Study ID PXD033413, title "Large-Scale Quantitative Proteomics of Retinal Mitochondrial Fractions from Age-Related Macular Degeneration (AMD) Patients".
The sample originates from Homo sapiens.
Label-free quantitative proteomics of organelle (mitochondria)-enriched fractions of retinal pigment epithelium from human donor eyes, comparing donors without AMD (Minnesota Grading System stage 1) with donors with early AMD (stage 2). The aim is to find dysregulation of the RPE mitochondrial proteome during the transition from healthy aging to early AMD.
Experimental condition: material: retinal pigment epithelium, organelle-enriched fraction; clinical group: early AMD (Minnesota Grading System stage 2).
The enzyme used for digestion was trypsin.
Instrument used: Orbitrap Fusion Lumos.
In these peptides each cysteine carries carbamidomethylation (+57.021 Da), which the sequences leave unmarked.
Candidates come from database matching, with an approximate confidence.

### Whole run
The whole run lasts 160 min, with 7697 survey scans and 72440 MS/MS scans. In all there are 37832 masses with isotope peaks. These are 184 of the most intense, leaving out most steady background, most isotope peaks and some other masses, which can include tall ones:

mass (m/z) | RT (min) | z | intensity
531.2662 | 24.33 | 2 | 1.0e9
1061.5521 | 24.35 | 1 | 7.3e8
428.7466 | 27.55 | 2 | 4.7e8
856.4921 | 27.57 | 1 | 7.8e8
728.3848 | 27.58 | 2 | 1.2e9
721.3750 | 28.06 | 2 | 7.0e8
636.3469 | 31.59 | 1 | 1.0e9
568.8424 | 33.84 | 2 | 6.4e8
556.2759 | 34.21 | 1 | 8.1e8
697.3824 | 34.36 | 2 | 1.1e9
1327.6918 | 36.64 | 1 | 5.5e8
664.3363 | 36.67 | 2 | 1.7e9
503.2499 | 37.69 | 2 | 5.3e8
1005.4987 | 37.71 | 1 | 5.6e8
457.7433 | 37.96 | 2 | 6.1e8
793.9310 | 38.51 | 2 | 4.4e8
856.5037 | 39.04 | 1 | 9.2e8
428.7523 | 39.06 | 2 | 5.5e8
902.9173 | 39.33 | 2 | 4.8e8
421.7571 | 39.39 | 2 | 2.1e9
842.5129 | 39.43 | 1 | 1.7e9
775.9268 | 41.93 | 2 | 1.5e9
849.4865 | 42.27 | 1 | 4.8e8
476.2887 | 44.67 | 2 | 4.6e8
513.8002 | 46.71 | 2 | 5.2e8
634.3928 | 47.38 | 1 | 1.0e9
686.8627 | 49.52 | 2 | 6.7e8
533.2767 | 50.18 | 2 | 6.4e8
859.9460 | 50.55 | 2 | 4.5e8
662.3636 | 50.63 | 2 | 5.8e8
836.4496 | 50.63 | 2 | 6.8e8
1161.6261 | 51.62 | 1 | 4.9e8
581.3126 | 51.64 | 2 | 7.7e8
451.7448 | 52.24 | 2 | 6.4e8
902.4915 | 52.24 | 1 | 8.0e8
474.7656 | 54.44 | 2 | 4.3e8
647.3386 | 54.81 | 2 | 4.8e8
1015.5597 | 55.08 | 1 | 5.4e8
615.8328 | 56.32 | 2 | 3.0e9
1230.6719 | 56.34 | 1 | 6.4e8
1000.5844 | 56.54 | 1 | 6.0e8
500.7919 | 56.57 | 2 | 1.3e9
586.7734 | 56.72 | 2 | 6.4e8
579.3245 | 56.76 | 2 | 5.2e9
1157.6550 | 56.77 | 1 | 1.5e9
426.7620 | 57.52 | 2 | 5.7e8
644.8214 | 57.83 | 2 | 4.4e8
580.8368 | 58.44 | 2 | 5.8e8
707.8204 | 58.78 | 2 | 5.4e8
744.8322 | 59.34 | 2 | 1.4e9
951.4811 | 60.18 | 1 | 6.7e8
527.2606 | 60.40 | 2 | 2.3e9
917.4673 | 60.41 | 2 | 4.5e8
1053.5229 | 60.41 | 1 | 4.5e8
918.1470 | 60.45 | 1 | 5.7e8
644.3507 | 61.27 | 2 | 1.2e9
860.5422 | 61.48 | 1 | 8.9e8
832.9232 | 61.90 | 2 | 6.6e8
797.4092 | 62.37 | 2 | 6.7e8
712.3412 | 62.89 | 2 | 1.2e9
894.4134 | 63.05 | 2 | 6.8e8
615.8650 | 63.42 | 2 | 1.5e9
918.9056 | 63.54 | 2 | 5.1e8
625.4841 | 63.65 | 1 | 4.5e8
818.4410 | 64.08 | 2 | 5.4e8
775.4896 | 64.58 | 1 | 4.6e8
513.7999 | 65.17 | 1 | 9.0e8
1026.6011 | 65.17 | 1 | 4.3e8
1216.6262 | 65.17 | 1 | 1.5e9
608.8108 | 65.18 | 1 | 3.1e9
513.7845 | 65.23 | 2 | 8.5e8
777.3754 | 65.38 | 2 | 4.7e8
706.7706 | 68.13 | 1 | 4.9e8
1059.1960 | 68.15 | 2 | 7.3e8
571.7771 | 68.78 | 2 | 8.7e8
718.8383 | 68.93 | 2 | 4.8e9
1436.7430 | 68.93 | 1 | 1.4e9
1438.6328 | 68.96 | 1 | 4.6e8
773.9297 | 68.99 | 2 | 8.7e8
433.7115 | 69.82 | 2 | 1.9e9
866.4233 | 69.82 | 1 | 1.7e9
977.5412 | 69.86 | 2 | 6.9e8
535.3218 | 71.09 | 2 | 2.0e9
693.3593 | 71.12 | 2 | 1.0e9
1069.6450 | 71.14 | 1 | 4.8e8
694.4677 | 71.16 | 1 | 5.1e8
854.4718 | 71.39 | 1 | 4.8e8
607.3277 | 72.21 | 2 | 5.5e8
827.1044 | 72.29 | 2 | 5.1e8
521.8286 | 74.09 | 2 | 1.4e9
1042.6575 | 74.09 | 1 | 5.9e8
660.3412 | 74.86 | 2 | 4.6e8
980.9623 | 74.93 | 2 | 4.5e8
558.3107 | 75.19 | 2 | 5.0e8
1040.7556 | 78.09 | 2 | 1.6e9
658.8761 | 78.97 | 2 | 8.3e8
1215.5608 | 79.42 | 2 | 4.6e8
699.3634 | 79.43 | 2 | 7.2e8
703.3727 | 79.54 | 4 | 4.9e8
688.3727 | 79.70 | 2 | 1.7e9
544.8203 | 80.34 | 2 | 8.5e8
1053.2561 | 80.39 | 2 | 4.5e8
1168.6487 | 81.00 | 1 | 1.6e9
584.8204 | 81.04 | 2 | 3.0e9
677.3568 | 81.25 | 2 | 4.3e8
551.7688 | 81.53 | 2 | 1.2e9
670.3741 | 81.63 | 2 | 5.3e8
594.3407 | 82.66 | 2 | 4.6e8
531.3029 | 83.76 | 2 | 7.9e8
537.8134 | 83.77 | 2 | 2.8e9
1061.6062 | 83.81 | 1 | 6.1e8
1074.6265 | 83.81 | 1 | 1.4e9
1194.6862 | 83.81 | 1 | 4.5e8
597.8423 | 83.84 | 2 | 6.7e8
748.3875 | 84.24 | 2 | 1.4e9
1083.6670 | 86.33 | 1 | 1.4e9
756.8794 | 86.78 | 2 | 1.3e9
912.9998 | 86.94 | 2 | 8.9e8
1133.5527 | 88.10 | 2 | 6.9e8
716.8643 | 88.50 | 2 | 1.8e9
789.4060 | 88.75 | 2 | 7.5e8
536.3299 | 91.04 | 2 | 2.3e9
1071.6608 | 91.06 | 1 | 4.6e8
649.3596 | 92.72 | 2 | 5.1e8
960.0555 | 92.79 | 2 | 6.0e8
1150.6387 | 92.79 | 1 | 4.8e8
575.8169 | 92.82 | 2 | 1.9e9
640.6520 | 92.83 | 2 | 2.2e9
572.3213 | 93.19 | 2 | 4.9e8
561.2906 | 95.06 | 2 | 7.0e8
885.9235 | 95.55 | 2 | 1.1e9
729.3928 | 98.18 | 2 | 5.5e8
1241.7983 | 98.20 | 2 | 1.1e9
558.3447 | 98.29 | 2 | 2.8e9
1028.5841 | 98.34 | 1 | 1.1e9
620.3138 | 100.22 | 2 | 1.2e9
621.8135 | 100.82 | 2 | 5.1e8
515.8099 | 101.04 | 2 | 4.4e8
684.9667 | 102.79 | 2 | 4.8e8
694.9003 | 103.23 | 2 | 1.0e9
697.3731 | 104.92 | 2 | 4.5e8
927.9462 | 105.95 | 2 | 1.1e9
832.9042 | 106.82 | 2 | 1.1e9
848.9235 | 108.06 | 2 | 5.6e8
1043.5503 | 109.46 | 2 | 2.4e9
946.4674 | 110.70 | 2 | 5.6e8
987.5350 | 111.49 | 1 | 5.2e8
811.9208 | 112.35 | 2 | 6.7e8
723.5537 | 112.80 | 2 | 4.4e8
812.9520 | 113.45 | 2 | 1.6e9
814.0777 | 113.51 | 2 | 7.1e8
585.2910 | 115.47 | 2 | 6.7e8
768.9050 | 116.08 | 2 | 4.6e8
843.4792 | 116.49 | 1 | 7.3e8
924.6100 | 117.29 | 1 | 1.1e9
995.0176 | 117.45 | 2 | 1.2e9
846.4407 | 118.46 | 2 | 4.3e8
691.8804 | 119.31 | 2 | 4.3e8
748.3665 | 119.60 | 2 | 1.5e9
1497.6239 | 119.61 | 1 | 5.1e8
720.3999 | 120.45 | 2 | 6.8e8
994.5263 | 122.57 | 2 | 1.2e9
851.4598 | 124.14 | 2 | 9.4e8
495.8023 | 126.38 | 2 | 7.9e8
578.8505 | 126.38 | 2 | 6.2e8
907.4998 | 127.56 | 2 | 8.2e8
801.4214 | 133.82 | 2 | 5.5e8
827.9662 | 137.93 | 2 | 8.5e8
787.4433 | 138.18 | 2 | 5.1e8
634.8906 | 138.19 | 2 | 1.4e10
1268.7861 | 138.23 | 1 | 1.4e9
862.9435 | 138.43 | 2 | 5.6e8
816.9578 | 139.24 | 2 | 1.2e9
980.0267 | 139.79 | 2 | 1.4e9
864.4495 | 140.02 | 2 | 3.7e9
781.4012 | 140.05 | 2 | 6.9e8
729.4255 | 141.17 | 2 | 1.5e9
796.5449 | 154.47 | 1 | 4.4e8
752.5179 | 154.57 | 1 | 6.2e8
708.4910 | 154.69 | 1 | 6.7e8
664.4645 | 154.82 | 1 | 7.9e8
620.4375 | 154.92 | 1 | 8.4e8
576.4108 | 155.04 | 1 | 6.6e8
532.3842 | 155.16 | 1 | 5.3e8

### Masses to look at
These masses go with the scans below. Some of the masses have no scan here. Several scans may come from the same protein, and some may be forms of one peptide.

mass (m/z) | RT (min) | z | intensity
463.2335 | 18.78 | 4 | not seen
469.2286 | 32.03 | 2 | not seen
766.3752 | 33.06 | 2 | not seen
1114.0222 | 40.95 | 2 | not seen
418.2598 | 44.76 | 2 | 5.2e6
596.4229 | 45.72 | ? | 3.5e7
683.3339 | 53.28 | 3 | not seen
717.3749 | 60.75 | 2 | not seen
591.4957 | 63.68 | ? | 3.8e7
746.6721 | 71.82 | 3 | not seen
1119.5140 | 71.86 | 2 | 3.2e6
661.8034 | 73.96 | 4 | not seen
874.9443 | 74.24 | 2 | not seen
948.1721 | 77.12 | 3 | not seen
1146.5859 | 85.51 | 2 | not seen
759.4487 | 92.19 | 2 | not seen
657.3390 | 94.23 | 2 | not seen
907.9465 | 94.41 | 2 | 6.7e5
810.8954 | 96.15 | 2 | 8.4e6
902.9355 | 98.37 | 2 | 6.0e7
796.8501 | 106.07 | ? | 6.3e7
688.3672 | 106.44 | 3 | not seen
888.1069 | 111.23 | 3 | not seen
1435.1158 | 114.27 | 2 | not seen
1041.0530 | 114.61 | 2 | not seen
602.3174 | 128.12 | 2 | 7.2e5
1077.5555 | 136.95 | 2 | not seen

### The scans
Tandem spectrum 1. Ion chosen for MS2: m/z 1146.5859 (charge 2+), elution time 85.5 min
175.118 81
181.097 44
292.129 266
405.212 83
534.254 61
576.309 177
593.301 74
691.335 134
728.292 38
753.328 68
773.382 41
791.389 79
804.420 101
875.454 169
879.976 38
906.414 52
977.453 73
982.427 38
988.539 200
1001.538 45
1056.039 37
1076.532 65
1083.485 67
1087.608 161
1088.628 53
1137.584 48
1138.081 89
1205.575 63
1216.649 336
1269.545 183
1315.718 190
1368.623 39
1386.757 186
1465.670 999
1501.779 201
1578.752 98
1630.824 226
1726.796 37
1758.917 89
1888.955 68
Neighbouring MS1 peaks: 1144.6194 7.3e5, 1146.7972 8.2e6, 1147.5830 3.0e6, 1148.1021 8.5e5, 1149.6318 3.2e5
Best match: YQLEKEDAVEVLAIDNTSVR (confidence 99%)
Ion assignments: {"175.12": "y(1)", "292.13": "b(2)", "405.21": "b(3)", "534.25": "b(4)", "576.31": "y(5)", "691.34": "y(6)", "773.38": "b(6)-H2O", "791.39": "b(6)", "804.42": "y(7)", "875.45": "y(8)", "906.41": "b(7)", "977.45": "b(8)", "988.54": "y(9)", "1076.53": "b(9)", "1087.61": "y(10)", "1137.58": "prec-H2O^2+", "1138.08": "prec-NH3^2+", "1205.58": "b(10)", "1216.65": "y(11)", "1315.72": "y(12)", "1386.76": "y(13)", "1501.78": "y(14)", "1630.82": "y(15)", "1758.92": "y(16)"}
Likely interfering peptide: VYGCSFLPVGETTQCPSYAR (2+, m/z 1146.52): y(5) 593.30, y(6) 753.33, y(9) 1083.49, y(11) 1269.55, y(12) 1368.62, y(13) 1465.67, y(14) 1578.75

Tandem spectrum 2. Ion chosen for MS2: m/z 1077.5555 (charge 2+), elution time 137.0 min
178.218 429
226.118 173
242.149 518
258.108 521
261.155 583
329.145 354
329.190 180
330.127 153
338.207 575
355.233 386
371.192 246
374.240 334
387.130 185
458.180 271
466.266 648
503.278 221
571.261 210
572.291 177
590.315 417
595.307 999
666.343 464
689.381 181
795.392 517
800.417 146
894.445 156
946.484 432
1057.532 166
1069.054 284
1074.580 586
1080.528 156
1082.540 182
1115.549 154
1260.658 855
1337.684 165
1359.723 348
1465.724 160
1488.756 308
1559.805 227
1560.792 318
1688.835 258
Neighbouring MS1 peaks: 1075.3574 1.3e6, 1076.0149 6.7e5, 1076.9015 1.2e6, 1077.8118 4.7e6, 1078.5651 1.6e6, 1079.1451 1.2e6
Best match: [Gln->pyro-Glu]-QLLQEAEVWKEQVSELNK (confidence 99%)
Ion assignments: {"242.15": "LQ internal", "258.11": "QE internal", "261.16": "y(2)", "329.15": "QEA internal", "330.13": "EAE internal", "338.21": "b(3)", "355.23": "LLQ internal", "371.19": "LQE internal", "374.24": "y(3)", "466.27": "b(4)", "503.28": "y(4)", "590.32": "y(5)", "595.31": "b(5)", "666.34": "b(6)", "689.38": "y(6)", "795.39": "b(7)", "800.42": "y(7)-NH3", "894.45": "b(8)", "946.48": "y(8)", "1069.05": "prec-NH3^2+", "1074.58": "y(9)", "1080.53": "b(9)", "1260.66": "y(10)", "1337.68": "b(11)", "1359.72": "y(11)", "1465.72": "b(12)", "1488.76": "y(12)", "1559.81": "y(13)", "1688.84": "y(14)"}

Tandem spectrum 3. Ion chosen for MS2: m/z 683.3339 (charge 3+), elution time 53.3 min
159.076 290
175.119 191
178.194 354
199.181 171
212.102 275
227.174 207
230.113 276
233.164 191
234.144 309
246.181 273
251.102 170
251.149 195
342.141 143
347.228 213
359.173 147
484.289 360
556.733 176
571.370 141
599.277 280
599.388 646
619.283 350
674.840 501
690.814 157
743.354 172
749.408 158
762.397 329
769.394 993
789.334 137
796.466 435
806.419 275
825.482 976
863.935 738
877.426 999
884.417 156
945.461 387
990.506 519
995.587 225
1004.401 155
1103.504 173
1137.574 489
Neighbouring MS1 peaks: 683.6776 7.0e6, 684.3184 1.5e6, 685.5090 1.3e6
Best match: SAYDDTENDLKGAAIHISK (confidence 90%)
Ion assignments: {"159.08": "b(2)", "234.14": "y(2)", "347.23": "y(3)", "484.29": "y(4)", "796.47": "y(8)", "806.42": "y(15)^2+", "863.94": "y(16)^2+", "945.46": "y(17)^2+"}

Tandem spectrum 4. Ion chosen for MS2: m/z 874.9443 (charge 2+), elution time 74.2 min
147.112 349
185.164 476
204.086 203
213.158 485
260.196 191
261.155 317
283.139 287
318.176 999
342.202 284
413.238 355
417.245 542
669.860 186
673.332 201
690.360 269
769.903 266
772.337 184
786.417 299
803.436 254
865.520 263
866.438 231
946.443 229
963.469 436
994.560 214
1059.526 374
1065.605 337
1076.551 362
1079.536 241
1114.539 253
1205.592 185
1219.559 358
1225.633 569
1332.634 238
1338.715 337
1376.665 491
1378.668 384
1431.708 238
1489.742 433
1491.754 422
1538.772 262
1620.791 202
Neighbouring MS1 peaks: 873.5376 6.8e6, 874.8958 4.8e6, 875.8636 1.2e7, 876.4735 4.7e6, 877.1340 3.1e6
Best match: KMLGNEICLCIVGNK (confidence 99%)
Ion assignments: {"147.11": "y(1)", "185.16": "IV-CO internal", "213.16": "IV internal", "261.16": "y(2)", "318.18": "y(3)", "417.25": "y(4)", "673.33": "b(6)", "690.36": "y(6)", "786.42": "b(7)", "803.44": "y(7)", "866.44": "prec-NH3^2+", "946.44": "b(8)", "963.47": "y(8)", "1059.53": "b(9)", "1076.55": "y(9)", "1205.59": "y(10)", "1219.56": "b(10)", "1332.63": "b(11)", "1376.67": "y(12)", "1431.71": "b(12)", "1489.74": "y(13)", "1620.79": "y(14)"}

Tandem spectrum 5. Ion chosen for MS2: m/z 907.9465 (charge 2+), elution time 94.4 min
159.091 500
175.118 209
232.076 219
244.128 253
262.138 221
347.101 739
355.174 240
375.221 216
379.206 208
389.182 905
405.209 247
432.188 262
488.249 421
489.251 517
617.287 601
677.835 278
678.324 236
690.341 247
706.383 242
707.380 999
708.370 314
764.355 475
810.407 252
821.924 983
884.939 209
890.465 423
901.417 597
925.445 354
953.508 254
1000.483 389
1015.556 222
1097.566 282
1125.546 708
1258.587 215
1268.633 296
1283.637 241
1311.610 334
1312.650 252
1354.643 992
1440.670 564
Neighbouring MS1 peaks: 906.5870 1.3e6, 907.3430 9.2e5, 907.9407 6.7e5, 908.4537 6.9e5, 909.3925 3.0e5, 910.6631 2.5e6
Best match: GDARPAEIDSLWEIS[Formyl]K (confidence 90%)
Ion assignments: {"159.09": "W immonium", "244.13": "y(2)-H2O", "262.14": "y(2)", "375.22": "y(3)", "690.34": "y(5)", "810.41": "b(8)", "821.92": "y(14)^2+", "890.47": "y(7)", "925.45": "b(9)", "1125.55": "b(11)", "1283.64": "a(12)", "1311.61": "b(12)", "1440.67": "b(13)"}

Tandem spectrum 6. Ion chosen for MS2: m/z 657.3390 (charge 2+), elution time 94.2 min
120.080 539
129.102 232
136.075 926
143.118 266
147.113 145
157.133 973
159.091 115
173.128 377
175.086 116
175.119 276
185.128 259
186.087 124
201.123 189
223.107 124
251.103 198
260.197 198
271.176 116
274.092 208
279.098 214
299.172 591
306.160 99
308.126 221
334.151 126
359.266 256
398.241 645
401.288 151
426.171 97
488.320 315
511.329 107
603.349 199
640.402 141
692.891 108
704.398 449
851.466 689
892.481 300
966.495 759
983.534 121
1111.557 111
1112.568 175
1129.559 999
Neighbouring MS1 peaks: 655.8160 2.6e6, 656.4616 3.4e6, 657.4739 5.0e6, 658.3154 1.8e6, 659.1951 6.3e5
Best match: AIYDFTDTVIR (confidence 99%)
Ion assignments: {"120.08": "F immonium", "136.08": "Y immonium", "157.13": "a(2)", "173.13": "TV-CO internal", "175.12": "y(1)", "185.13": "b(2)", "201.12": "TV internal", "251.10": "YD-CO internal", "271.18": "y(2)-NH3", "279.10": "YD internal", "426.17": "YDF internal", "488.32": "y(4)", "603.35": "y(5)", "704.40": "y(6)", "851.47": "y(7)", "966.50": "y(8)", "1111.56": "y(9)-H2O", "1129.56": "y(9)"}

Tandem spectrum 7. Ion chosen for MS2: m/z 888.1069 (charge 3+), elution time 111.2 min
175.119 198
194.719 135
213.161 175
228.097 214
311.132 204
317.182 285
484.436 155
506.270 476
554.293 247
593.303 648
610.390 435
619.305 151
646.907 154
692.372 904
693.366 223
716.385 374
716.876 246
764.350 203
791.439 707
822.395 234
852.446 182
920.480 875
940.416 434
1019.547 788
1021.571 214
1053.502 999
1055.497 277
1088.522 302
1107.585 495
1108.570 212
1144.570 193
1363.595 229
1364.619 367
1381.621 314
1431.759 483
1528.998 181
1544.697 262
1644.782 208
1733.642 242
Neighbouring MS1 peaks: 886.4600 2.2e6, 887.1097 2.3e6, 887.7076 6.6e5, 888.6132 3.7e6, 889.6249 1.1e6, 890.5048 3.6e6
Best match: TD[Dehydrated]GSFVVHDIPSGSYVVEVVSPAYR (confidence 35%) or TDGSFVVHD[Dehydrated]IPSGSYVVEVVSPAYR (confidence 30%) or T[Dehydrated]DGSFVVHDIPSGSYVVEVVSPAYR (confidence 15%) or TDGS[Dehydrated]FVVHDIPSGSYVVEVVSPAYR (confidence 10%)
Ion assignments (first sequence): {"175.12": "y(1)", "228.10": "a(3)", "506.27": "y(4)", "593.30": "y(5)", "692.37": "y(6)", "791.44": "y(7)", "822.40": "b(16)^2+", "920.48": "y(8)", "940.42": "b(9)", "1019.55": "y(9)", "1053.50": "b(10)", "1381.62": "b(14)", "1544.70": "b(15)"}

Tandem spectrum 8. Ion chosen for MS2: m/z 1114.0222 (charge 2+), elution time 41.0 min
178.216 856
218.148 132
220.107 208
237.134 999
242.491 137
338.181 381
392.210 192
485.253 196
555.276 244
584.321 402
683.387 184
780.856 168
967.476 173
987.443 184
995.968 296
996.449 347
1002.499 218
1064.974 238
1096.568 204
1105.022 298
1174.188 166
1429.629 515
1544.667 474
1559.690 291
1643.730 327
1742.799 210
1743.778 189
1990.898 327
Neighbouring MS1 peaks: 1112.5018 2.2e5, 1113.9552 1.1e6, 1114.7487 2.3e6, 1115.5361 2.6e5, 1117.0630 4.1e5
Best match: VHTFVVDCSNREDIYSSAK (confidence 99%)
Ion assignments: {"218.15": "y(2)", "237.13": "b(2)", "338.18": "b(3)", "392.21": "y(4)", "485.25": "b(4)", "555.28": "y(5)", "584.32": "b(5)", "683.39": "b(6)", "987.44": "y(17)-NH3^2+", "995.97": "y(17)^2+", "996.45": "b(17)-H2O^2+", "1105.02": "prec-H2O^2+", "1429.63": "y(12)", "1544.67": "y(13)", "1559.69": "b(13)", "1643.73": "y(14)", "1742.80": "y(15)", "1990.90": "y(17)"}

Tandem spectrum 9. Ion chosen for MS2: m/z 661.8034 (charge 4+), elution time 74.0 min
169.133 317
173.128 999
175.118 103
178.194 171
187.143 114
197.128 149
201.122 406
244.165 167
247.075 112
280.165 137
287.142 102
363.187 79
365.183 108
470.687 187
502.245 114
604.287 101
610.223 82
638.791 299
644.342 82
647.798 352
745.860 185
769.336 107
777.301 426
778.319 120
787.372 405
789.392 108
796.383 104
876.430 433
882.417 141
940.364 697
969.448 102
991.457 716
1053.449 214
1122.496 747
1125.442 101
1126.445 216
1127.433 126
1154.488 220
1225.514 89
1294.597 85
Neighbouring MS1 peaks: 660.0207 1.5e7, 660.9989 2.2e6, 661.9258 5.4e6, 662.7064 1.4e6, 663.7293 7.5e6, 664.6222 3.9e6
Best match: KFCFDAISHTSPVTLYDCHSMK (confidence 99%)
Ion assignments: {"169.13": "PV-CO internal", "173.13": "IS-CO internal", "197.13": "PV internal", "201.12": "IS internal", "365.18": "y(3)", "470.69": "y(7)^2+", "502.25": "y(4)", "604.29": "b(10)^2+", "638.79": "b(11)-H2O^2+", "647.80": "b(11)^2+", "745.86": "b(13)^2+", "769.34": "b(6)", "777.30": "y(6)", "787.37": "b(14)-H2O^2+", "796.38": "b(14)^2+", "882.42": "b(7)", "940.36": "y(7)", "969.45": "b(8)", "1053.45": "y(8)", "1154.49": "y(9)", "1294.60": "b(11)"}

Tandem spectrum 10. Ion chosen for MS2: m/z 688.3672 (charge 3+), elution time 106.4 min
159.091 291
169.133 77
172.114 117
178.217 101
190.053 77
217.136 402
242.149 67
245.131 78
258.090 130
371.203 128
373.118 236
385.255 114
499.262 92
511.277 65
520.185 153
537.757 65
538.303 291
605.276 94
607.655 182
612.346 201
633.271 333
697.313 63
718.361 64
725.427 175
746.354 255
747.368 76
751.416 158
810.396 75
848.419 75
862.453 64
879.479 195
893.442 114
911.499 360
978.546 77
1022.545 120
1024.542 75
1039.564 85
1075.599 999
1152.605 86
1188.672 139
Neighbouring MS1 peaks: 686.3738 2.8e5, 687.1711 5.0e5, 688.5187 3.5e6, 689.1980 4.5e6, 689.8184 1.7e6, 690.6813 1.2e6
Best match: [Glu->pyro-Glu]-EKDNIDITLQWLIQHSK (confidence 50%)
Ion assignments: {"159.09": "W immonium", "371.20": "y(3)", "499.26": "y(4)", "511.28": "y(8)-H2O^2+", "612.35": "y(5)", "697.31": "b(6)", "725.43": "y(6)", "810.40": "b(7)", "893.44": "b(8)-H2O", "911.50": "y(7)", "1022.55": "y(8)-NH3", "1039.56": "y(8)"}

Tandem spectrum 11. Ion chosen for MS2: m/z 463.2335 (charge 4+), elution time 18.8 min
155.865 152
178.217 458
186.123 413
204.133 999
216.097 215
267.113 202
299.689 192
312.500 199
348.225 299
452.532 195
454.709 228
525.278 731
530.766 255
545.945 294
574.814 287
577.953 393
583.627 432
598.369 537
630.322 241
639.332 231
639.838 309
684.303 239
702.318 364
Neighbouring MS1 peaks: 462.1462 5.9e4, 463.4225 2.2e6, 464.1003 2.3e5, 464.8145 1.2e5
Best match: TNNDKEVNAEHH[Oxidation]IKGK (confidence 30%)
Ion assignments: {"186.12": "y(2)-H2O", "204.13": "y(2)", "216.10": "b(2)", "299.69": "y(5)^2+", "525.28": "y(9)^2+", "574.81": "y(10)^2+", "583.63": "y(15)^3+", "598.37": "y(5)", "630.32": "y(11)-H2O^2+", "639.33": "y(11)^2+", "639.84": "y(11)^2+ M+1", "684.30": "b(6)-H2O", "702.32": "b(6)"}

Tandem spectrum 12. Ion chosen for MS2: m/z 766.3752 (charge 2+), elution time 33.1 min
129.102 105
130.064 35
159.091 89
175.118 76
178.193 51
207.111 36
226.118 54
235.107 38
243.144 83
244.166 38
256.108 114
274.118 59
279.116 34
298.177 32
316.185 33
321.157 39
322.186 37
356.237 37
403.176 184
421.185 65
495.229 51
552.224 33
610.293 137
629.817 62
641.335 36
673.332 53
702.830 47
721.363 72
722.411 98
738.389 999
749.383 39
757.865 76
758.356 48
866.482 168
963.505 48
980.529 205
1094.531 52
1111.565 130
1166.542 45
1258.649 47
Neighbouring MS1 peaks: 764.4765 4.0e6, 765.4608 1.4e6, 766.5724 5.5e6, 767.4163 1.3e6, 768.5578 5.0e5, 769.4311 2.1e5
Best match: WSFMNKPSD[Dehydrated]GRPK (confidence 70%) or WSFMNKPS[Dehydrated]DGRPK (confidence 20%)
Ion assignments (first sequence): {"129.10": "y(1)-H2O", "159.09": "W immonium", "207.11": "SF-CO internal", "235.11": "SF internal", "243.14": "NK internal", "244.17": "y(2)", "256.11": "b(2)-H2O", "274.12": "b(2)", "279.12": "FM internal", "403.18": "b(3)-H2O", "421.19": "b(3)", "495.23": "PSD[Dehydrated]GR internal", "552.22": "b(4)", "629.82": "y(11)^2+", "641.34": "y(6)", "673.33": "y(12)^2+", "721.36": "y(7)-NH3", "738.39": "y(7)", "757.87": "prec-NH3^2+", "866.48": "y(8)", "963.51": "y(9)-NH3", "980.53": "y(9)", "1094.53": "y(10)-NH3", "1111.57": "y(10)", "1258.65": "y(11)"}

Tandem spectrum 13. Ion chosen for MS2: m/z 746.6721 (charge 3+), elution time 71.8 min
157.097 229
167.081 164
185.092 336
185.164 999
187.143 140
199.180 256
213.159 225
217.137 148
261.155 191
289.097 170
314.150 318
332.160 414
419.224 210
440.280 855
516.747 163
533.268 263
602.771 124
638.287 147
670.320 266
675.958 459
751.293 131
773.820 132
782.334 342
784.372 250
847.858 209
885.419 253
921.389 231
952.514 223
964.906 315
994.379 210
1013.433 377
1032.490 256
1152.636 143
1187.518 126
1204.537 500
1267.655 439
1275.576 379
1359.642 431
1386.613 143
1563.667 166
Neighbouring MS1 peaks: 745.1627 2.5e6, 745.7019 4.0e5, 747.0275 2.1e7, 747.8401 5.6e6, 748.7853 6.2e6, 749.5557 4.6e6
Best match: VIPSFMCQAGDFTNHNGTGGK (confidence 99%)
Ion assignments: {"157.10": "PS-CO internal", "167.08": "PS-H2O internal", "185.09": "PS internal", "185.16": "a(2)", "213.16": "b(2)", "261.16": "y(3)", "289.10": "CQ internal", "314.15": "PSF-H2O internal", "332.16": "PSF internal", "419.22": "y(5)", "516.75": "y(10)^2+", "533.27": "y(6)", "602.77": "y(12)^2+", "638.29": "y(13)^2+", "670.32": "y(7)", "675.96": "y(19)^3+", "751.29": "PSFMCQ internal", "773.82": "y(15)-NH3^2+", "782.33": "y(15)^2+", "784.37": "y(8)", "847.86": "y(16)^2+", "885.42": "y(9)", "921.39": "y(17)^2+", "964.91": "y(18)^2+", "1013.43": "y(19)^2+", "1032.49": "y(10)", "1187.52": "y(12)-NH3", "1204.54": "y(12)", "1275.58": "y(13)", "1386.61": "y(14)-NH3", "1563.67": "y(15)"}

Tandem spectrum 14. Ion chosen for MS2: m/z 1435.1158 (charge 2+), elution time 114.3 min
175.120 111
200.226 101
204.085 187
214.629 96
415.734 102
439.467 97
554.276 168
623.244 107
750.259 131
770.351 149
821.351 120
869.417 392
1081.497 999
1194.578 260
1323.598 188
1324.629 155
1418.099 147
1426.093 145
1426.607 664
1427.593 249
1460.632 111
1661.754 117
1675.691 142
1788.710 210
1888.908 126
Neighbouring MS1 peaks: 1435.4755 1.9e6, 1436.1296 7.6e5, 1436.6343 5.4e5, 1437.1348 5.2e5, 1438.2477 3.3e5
Best match: EMEQSMNMLNSNHELPDVSEFMTR (confidence 90%)
Ion assignments: {"175.12": "y(1)", "554.28": "y(4)", "770.35": "y(6)", "869.42": "y(7)", "1081.50": "y(9)", "1194.58": "y(10)", "1426.09": "prec-H2O^2+", "1426.61": "prec-NH3^2+", "1661.75": "y(14)", "1788.71": "b(15)", "1888.91": "y(16)"}

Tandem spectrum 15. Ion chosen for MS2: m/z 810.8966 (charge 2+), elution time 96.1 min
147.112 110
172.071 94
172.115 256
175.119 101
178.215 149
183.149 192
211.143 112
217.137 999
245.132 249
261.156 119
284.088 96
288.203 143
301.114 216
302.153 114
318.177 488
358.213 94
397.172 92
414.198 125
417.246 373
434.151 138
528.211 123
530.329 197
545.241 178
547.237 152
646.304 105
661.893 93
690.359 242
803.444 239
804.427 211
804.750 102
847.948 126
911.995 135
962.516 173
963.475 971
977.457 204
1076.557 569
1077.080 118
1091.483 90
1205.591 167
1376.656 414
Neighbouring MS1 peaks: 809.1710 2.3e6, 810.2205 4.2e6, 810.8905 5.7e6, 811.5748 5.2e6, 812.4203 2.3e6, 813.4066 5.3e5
Compared with scan 4, this peptide measures about 128.10 Da lighter. Shared peaks include scan 4's y(3), y(4), y(6), y(7), y(8), y(9), y(10) and y(12). Shifted by that mass: scan 4's b(6) to 545.24 (b(5) here).
Best match: MLGNEICLCIVGNK (confidence 99%)
Ion assignments: {"147.11": "y(1)", "172.07": "GN internal", "217.14": "a(2)", "245.13": "b(2)", "261.16": "y(2)", "301.11": "GNE internal", "302.15": "b(3)", "318.18": "y(3)", "414.20": "LGNE internal", "417.25": "y(4)", "434.15": "CLC internal", "528.21": "b(5)-NH3", "530.33": "y(5)", "545.24": "b(5)", "547.24": "ICLC internal", "690.36": "y(6)", "803.44": "y(7)", "963.48": "y(8)", "1076.56": "y(9)", "1205.59": "y(10)", "1376.66": "y(12)"}

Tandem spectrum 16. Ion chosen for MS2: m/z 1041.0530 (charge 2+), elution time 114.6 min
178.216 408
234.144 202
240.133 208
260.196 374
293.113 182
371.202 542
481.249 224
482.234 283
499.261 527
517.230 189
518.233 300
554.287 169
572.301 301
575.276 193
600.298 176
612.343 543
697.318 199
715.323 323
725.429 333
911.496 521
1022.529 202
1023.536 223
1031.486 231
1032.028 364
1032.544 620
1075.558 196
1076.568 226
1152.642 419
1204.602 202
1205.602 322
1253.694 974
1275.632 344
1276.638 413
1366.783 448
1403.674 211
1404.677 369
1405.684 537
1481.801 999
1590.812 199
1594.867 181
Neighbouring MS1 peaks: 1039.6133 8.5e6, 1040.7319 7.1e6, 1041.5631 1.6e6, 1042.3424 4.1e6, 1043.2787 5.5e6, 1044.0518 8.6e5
Best match: EKDNIDITLQWLIQHSK (confidence 99%)
Ion assignments: {"234.14": "y(2)", "240.13": "b(2)-H2O", "371.20": "y(3)", "481.25": "y(4)-H2O", "482.23": "y(4)-NH3", "499.26": "y(4)", "572.30": "a(5)", "600.30": "b(5)", "612.34": "y(5)", "697.32": "b(6)-H2O", "715.32": "b(6)", "725.43": "y(6)", "911.50": "y(7)", "1022.53": "y(8)-NH3", "1023.54": "y(8)-NH3 M+1", "1032.54": "prec-NH3^2+", "1152.64": "y(9)", "1253.69": "y(10)", "1366.78": "y(11)", "1481.80": "y(12)"}

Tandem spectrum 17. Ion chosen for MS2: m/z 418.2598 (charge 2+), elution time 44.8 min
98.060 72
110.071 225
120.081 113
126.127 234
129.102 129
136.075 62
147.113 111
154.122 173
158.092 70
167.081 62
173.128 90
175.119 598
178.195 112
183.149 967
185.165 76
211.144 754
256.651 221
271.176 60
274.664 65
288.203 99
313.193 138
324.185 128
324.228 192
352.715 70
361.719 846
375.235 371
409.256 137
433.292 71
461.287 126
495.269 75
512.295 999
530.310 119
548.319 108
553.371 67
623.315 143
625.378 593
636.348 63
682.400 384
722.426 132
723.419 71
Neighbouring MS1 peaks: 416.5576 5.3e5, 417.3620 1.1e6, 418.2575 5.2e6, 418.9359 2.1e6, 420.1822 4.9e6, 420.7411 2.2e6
Best match: LPIHSLR (confidence 45%) or IPLHSLR (confidence 45%)
Ion assignments (first sequence): {"110.07": "H immonium", "158.09": "y(1)-NH3", "175.12": "y(1)", "183.15": "a(2)", "211.14": "b(2)", "256.65": "y(4)^2+", "271.18": "y(2)-NH3", "274.66": "b(5)^2+", "288.20": "y(2)", "313.19": "y(5)^2+", "324.23": "b(3)", "352.72": "y(6)-H2O^2+", "361.72": "y(6)^2+", "375.24": "y(3)", "409.26": "prec-H2O^2+", "433.29": "a(4)", "461.29": "b(4)", "495.27": "y(4)-NH3", "512.30": "y(4)", "530.31": "b(5)-H2O", "548.32": "b(5)", "625.38": "y(5)", "722.43": "y(6)"}

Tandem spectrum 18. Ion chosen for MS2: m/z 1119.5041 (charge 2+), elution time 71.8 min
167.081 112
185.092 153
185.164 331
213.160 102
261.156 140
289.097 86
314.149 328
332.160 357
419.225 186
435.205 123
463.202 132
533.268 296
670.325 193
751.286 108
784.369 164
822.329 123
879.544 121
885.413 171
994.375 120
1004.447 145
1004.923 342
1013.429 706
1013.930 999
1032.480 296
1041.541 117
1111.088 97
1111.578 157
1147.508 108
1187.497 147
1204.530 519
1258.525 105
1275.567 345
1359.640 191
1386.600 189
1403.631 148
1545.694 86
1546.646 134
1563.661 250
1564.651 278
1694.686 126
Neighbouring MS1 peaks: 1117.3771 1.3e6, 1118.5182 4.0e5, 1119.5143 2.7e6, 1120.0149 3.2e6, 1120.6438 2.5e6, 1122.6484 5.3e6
Same neutral mass as scan 13, in a different charge state and at about the same time. Shared peaks include that scan's y(7), y(8), y(9), y(10), y(12), y(13), y(15) and y(19)^2+.
Best match: VIPSFMCQAGDFTNHNGTGGK (confidence 99%)
Ion assignments: {"167.08": "PS-H2O internal", "185.09": "PS internal", "185.16": "a(2)", "213.16": "b(2)", "261.16": "y(3)", "289.10": "CQ internal", "314.15": "PSF-H2O internal", "332.16": "PSF internal", "419.23": "y(5)", "463.20": "PSFM internal", "533.27": "y(6)", "670.33": "y(7)", "751.29": "PSFMCQ internal", "784.37": "y(8)", "885.41": "y(9)", "1004.92": "y(19)-NH3^2+", "1013.43": "y(19)^2+", "1013.93": "y(19)^2+ M+1", "1032.48": "y(10)", "1147.51": "y(11)", "1187.50": "y(12)-NH3", "1204.53": "y(12)", "1275.57": "y(13)", "1386.60": "y(14)-NH3", "1403.63": "y(14)", "1546.65": "y(15)-NH3", "1563.66": "y(15)", "1564.65": "y(15) M+1", "1694.69": "y(16)"}

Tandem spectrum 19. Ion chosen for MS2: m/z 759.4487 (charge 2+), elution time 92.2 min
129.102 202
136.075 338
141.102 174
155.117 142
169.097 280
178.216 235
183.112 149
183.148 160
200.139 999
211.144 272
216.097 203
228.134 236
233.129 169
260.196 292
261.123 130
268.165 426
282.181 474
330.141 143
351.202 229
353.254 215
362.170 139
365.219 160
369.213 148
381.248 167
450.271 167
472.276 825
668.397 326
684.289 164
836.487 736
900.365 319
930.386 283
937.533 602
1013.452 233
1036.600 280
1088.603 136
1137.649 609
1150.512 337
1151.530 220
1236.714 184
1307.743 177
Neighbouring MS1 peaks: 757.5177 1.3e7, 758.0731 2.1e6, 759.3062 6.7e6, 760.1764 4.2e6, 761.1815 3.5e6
Best match: LPAVTVTPAPVPDIK (confidence 99%)
Ion assignments: {"129.10": "y(1)-H2O", "141.10": "PA-CO internal", "169.10": "PA internal", "183.15": "a(2)", "211.14": "b(2)", "260.20": "y(2)", "268.17": "PAV internal", "282.18": "b(3)", "353.25": "a(4)", "365.22": "PAPV internal", "369.21": "PAVT internal", "381.25": "b(4)", "472.28": "y(4)", "668.40": "y(6)", "836.49": "y(8)", "937.53": "y(9)", "1036.60": "y(10)", "1137.65": "y(11)", "1236.71": "y(12)", "1307.74": "y(13)"}

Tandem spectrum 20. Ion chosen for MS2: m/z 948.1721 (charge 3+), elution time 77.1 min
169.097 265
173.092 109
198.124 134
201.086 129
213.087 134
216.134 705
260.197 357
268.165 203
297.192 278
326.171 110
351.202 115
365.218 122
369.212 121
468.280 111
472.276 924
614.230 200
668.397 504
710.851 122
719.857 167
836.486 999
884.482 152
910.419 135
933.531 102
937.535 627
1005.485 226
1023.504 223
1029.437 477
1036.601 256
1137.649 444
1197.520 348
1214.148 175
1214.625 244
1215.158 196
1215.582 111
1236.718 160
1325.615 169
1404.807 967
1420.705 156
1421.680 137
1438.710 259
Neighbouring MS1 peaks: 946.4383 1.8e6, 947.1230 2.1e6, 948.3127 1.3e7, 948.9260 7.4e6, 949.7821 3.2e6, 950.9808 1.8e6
Compared with scan 19, the neutral mass is about 1324.61 Da heavier. Shared peaks include that scan's y(2), y(4), y(6), y(8), y(9), y(10), y(11) and y(12).
Best match: AESKPEEEEPAKLPAVTVTPAPVPDIK (confidence 99%)
Ion assignments: {"169.10": "PA internal", "173.09": "a(2)", "198.12": "SK-H2O internal", "201.09": "b(2)", "213.09": "PD internal", "216.13": "SK internal", "260.20": "y(2)", "268.17": "PAV internal", "297.19": "PAK internal", "326.17": "PDI internal", "365.22": "PAPV internal", "369.21": "PAVT internal", "468.28": "PAVTV internal", "472.28": "y(4)", "614.23": "PEEEE internal", "668.40": "y(6)", "710.85": "b(13)-H2O^2+", "719.86": "b(13)^2+", "836.49": "y(8)", "937.54": "y(9)", "1029.44": "b(9)", "1036.60": "y(10)", "1137.65": "y(11)", "1197.52": "b(11)", "1214.15": "y(23)^2+", "1236.72": "y(12)", "1325.62": "b(12)", "1404.81": "y(14)", "1420.71": "b(13)-H2O", "1421.68": "b(13)-NH3", "1438.71": "b(13)"}

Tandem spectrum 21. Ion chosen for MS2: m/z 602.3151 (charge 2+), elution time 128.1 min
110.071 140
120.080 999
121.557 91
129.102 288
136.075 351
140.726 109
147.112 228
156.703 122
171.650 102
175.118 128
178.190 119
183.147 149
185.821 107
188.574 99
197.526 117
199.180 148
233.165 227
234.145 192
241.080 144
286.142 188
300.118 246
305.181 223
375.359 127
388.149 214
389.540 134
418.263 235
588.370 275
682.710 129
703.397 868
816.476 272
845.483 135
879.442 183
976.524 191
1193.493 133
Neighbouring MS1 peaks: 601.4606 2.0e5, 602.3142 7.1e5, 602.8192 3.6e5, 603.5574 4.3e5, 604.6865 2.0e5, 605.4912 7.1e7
Best match: [Gln->pyro-Glu]-QEFIDGILASK (confidence 99%)
Ion assignments: {"120.08": "F immonium", "129.10": "y(1)-H2O", "147.11": "y(1)", "234.15": "y(2)", "241.08": "b(2)", "305.18": "y(3)", "388.15": "b(3)", "418.26": "y(4)", "588.37": "y(6)", "703.40": "y(7)", "816.48": "y(8)"}

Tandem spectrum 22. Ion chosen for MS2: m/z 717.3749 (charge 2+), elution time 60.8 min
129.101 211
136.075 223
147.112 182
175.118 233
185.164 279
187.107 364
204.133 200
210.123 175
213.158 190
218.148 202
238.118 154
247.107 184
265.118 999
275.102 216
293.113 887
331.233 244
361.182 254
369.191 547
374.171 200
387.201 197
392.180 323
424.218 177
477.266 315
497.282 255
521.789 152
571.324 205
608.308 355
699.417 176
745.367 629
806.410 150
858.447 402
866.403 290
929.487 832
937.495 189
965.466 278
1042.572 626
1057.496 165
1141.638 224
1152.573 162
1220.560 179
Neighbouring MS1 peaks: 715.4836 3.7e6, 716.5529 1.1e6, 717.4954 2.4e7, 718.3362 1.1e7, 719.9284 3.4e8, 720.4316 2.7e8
Best match: EYVIALHMTTAGK (confidence 99%)
Ion assignments: {"129.10": "y(1)-H2O", "136.08": "Y immonium", "147.11": "y(1)", "185.16": "VI-CO internal", "187.11": "y(2)-NH3", "204.13": "y(2)", "213.16": "VI internal", "265.12": "a(2)", "275.10": "b(2)-H2O", "293.11": "b(2)", "374.17": "b(3)-H2O", "392.18": "b(3)", "477.27": "y(5)", "521.79": "y(10)^2+", "571.32": "y(11)^2+", "608.31": "y(6)", "745.37": "y(7)", "858.45": "y(8)", "929.49": "y(9)", "1042.57": "y(10)", "1141.64": "y(11)"}

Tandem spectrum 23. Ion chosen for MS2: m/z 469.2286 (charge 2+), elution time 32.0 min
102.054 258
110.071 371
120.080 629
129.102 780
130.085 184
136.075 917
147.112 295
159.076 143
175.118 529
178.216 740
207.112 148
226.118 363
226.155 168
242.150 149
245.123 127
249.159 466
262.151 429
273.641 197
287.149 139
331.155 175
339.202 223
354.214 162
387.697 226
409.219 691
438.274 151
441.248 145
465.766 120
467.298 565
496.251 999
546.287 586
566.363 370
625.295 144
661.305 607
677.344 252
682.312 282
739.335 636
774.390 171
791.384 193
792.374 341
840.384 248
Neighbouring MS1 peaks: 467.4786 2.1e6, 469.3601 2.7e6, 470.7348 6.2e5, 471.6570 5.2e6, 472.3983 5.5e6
Best match: YLDHFSR (confidence 99%)
Ion assignments: {"110.07": "H immonium", "120.08": "F immonium", "136.08": "Y immonium", "175.12": "y(1)", "245.12": "y(2)-NH3", "249.16": "a(2)", "262.15": "y(2)", "273.64": "y(4)^2+", "331.16": "y(5)^2+", "387.70": "y(6)^2+", "409.22": "y(3)", "546.29": "y(4)", "661.31": "y(5)", "774.39": "y(6)"}

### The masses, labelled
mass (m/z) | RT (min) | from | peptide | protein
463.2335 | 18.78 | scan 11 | TNNDKEVNAEHH[Oxidation]IKGK (only a guess) | MIA3, if the peptide is right
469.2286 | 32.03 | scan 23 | YLDHFSR | HSDL1
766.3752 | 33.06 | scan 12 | WSFMNKPSD[Dehydrated]GRPK (site uncertain) | NDUFV1
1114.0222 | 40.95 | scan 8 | VHTFVVDCSNREDIYSSAK | HSD17B11
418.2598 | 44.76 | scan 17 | LPIHSLR (I or L uncertain) | LRP6 (or a close relative)
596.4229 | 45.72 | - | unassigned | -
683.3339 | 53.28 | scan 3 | SAYDDTENDLKGAAIHISK | MIA3
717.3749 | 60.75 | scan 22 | EYVIALHMTTAGK | RCVRN
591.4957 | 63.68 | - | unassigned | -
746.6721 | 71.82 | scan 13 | VIPSFMCQAGDFTNHNGTGGK | PPIF
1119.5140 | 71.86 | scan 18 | VIPSFMCQAGDFTNHNGTGGK | PPIF
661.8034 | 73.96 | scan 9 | KFCFDAISHTSPVTLYDCHSMK | GALNT10
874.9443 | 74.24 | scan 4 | KMLGNEICLCIVGNK | RAB21
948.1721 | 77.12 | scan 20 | AESKPEEEEPAKLPAVTVTPAPVPDIK | SLC24A1
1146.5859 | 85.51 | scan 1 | YQLEKEDAVEVLAIDNTSVR | MMUT
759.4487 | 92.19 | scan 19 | LPAVTVTPAPVPDIK | SLC24A1
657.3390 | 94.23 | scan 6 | AIYDFTDTVIR | PDK1
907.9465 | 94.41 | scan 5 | GDARPAEIDSLWEIS[Formyl]K | NDUFV1
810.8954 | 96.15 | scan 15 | MLGNEICLCIVGNK | RAB21
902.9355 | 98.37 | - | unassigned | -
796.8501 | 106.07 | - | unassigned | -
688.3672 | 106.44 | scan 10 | [Glu->pyro-Glu]-EKDNIDITLQWLIQHSK (only a guess) | ARL8B (or a close relative), if the peptide is right
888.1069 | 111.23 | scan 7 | TD[Dehydrated]GSFVVHDIPSGSYVVEVVSPAYR (site uncertain) | EMC7
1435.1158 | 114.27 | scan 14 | EMEQSMNMLNSNHELPDVSEFMTR | EMC7
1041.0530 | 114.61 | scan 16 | EKDNIDITLQWLIQHSK | ARL8B (or a close relative)
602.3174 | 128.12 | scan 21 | [Gln->pyro-Glu]-QEFIDGILASK | MACF1
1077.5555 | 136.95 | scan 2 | [Gln->pyro-Glu]-QLLQEAEVWKEQVSELNK | MIA2 (or a close relative)

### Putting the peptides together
- Scans 4 and 15: 2 peptides of Ras-related protein Rab-21 (RAB21, Q9UL25). These scans cover residues 119-133 of its 225 residues.
- Scans 5 and 12: 2 peptides of NADH dehydrogenase [ubiquinone] flavoprotein 1, mitochondrial (NDUFV1, P49821). These scans cover residues 99-111 and 402-417 of its 464 residues.
- Scans 7 and 14: 2 peptides of Endoplasmic reticulum membrane protein complex subunit 7 (EMC7, Q9NPA0). These scans cover residues 80-104 and 193-216 of its 242 residues.
- Scans 19 and 20: 2 peptides of Sodium/potassium/calcium exchanger 1 (SLC24A1, O60721). These scans cover residues 708-734 of its 1099 residues.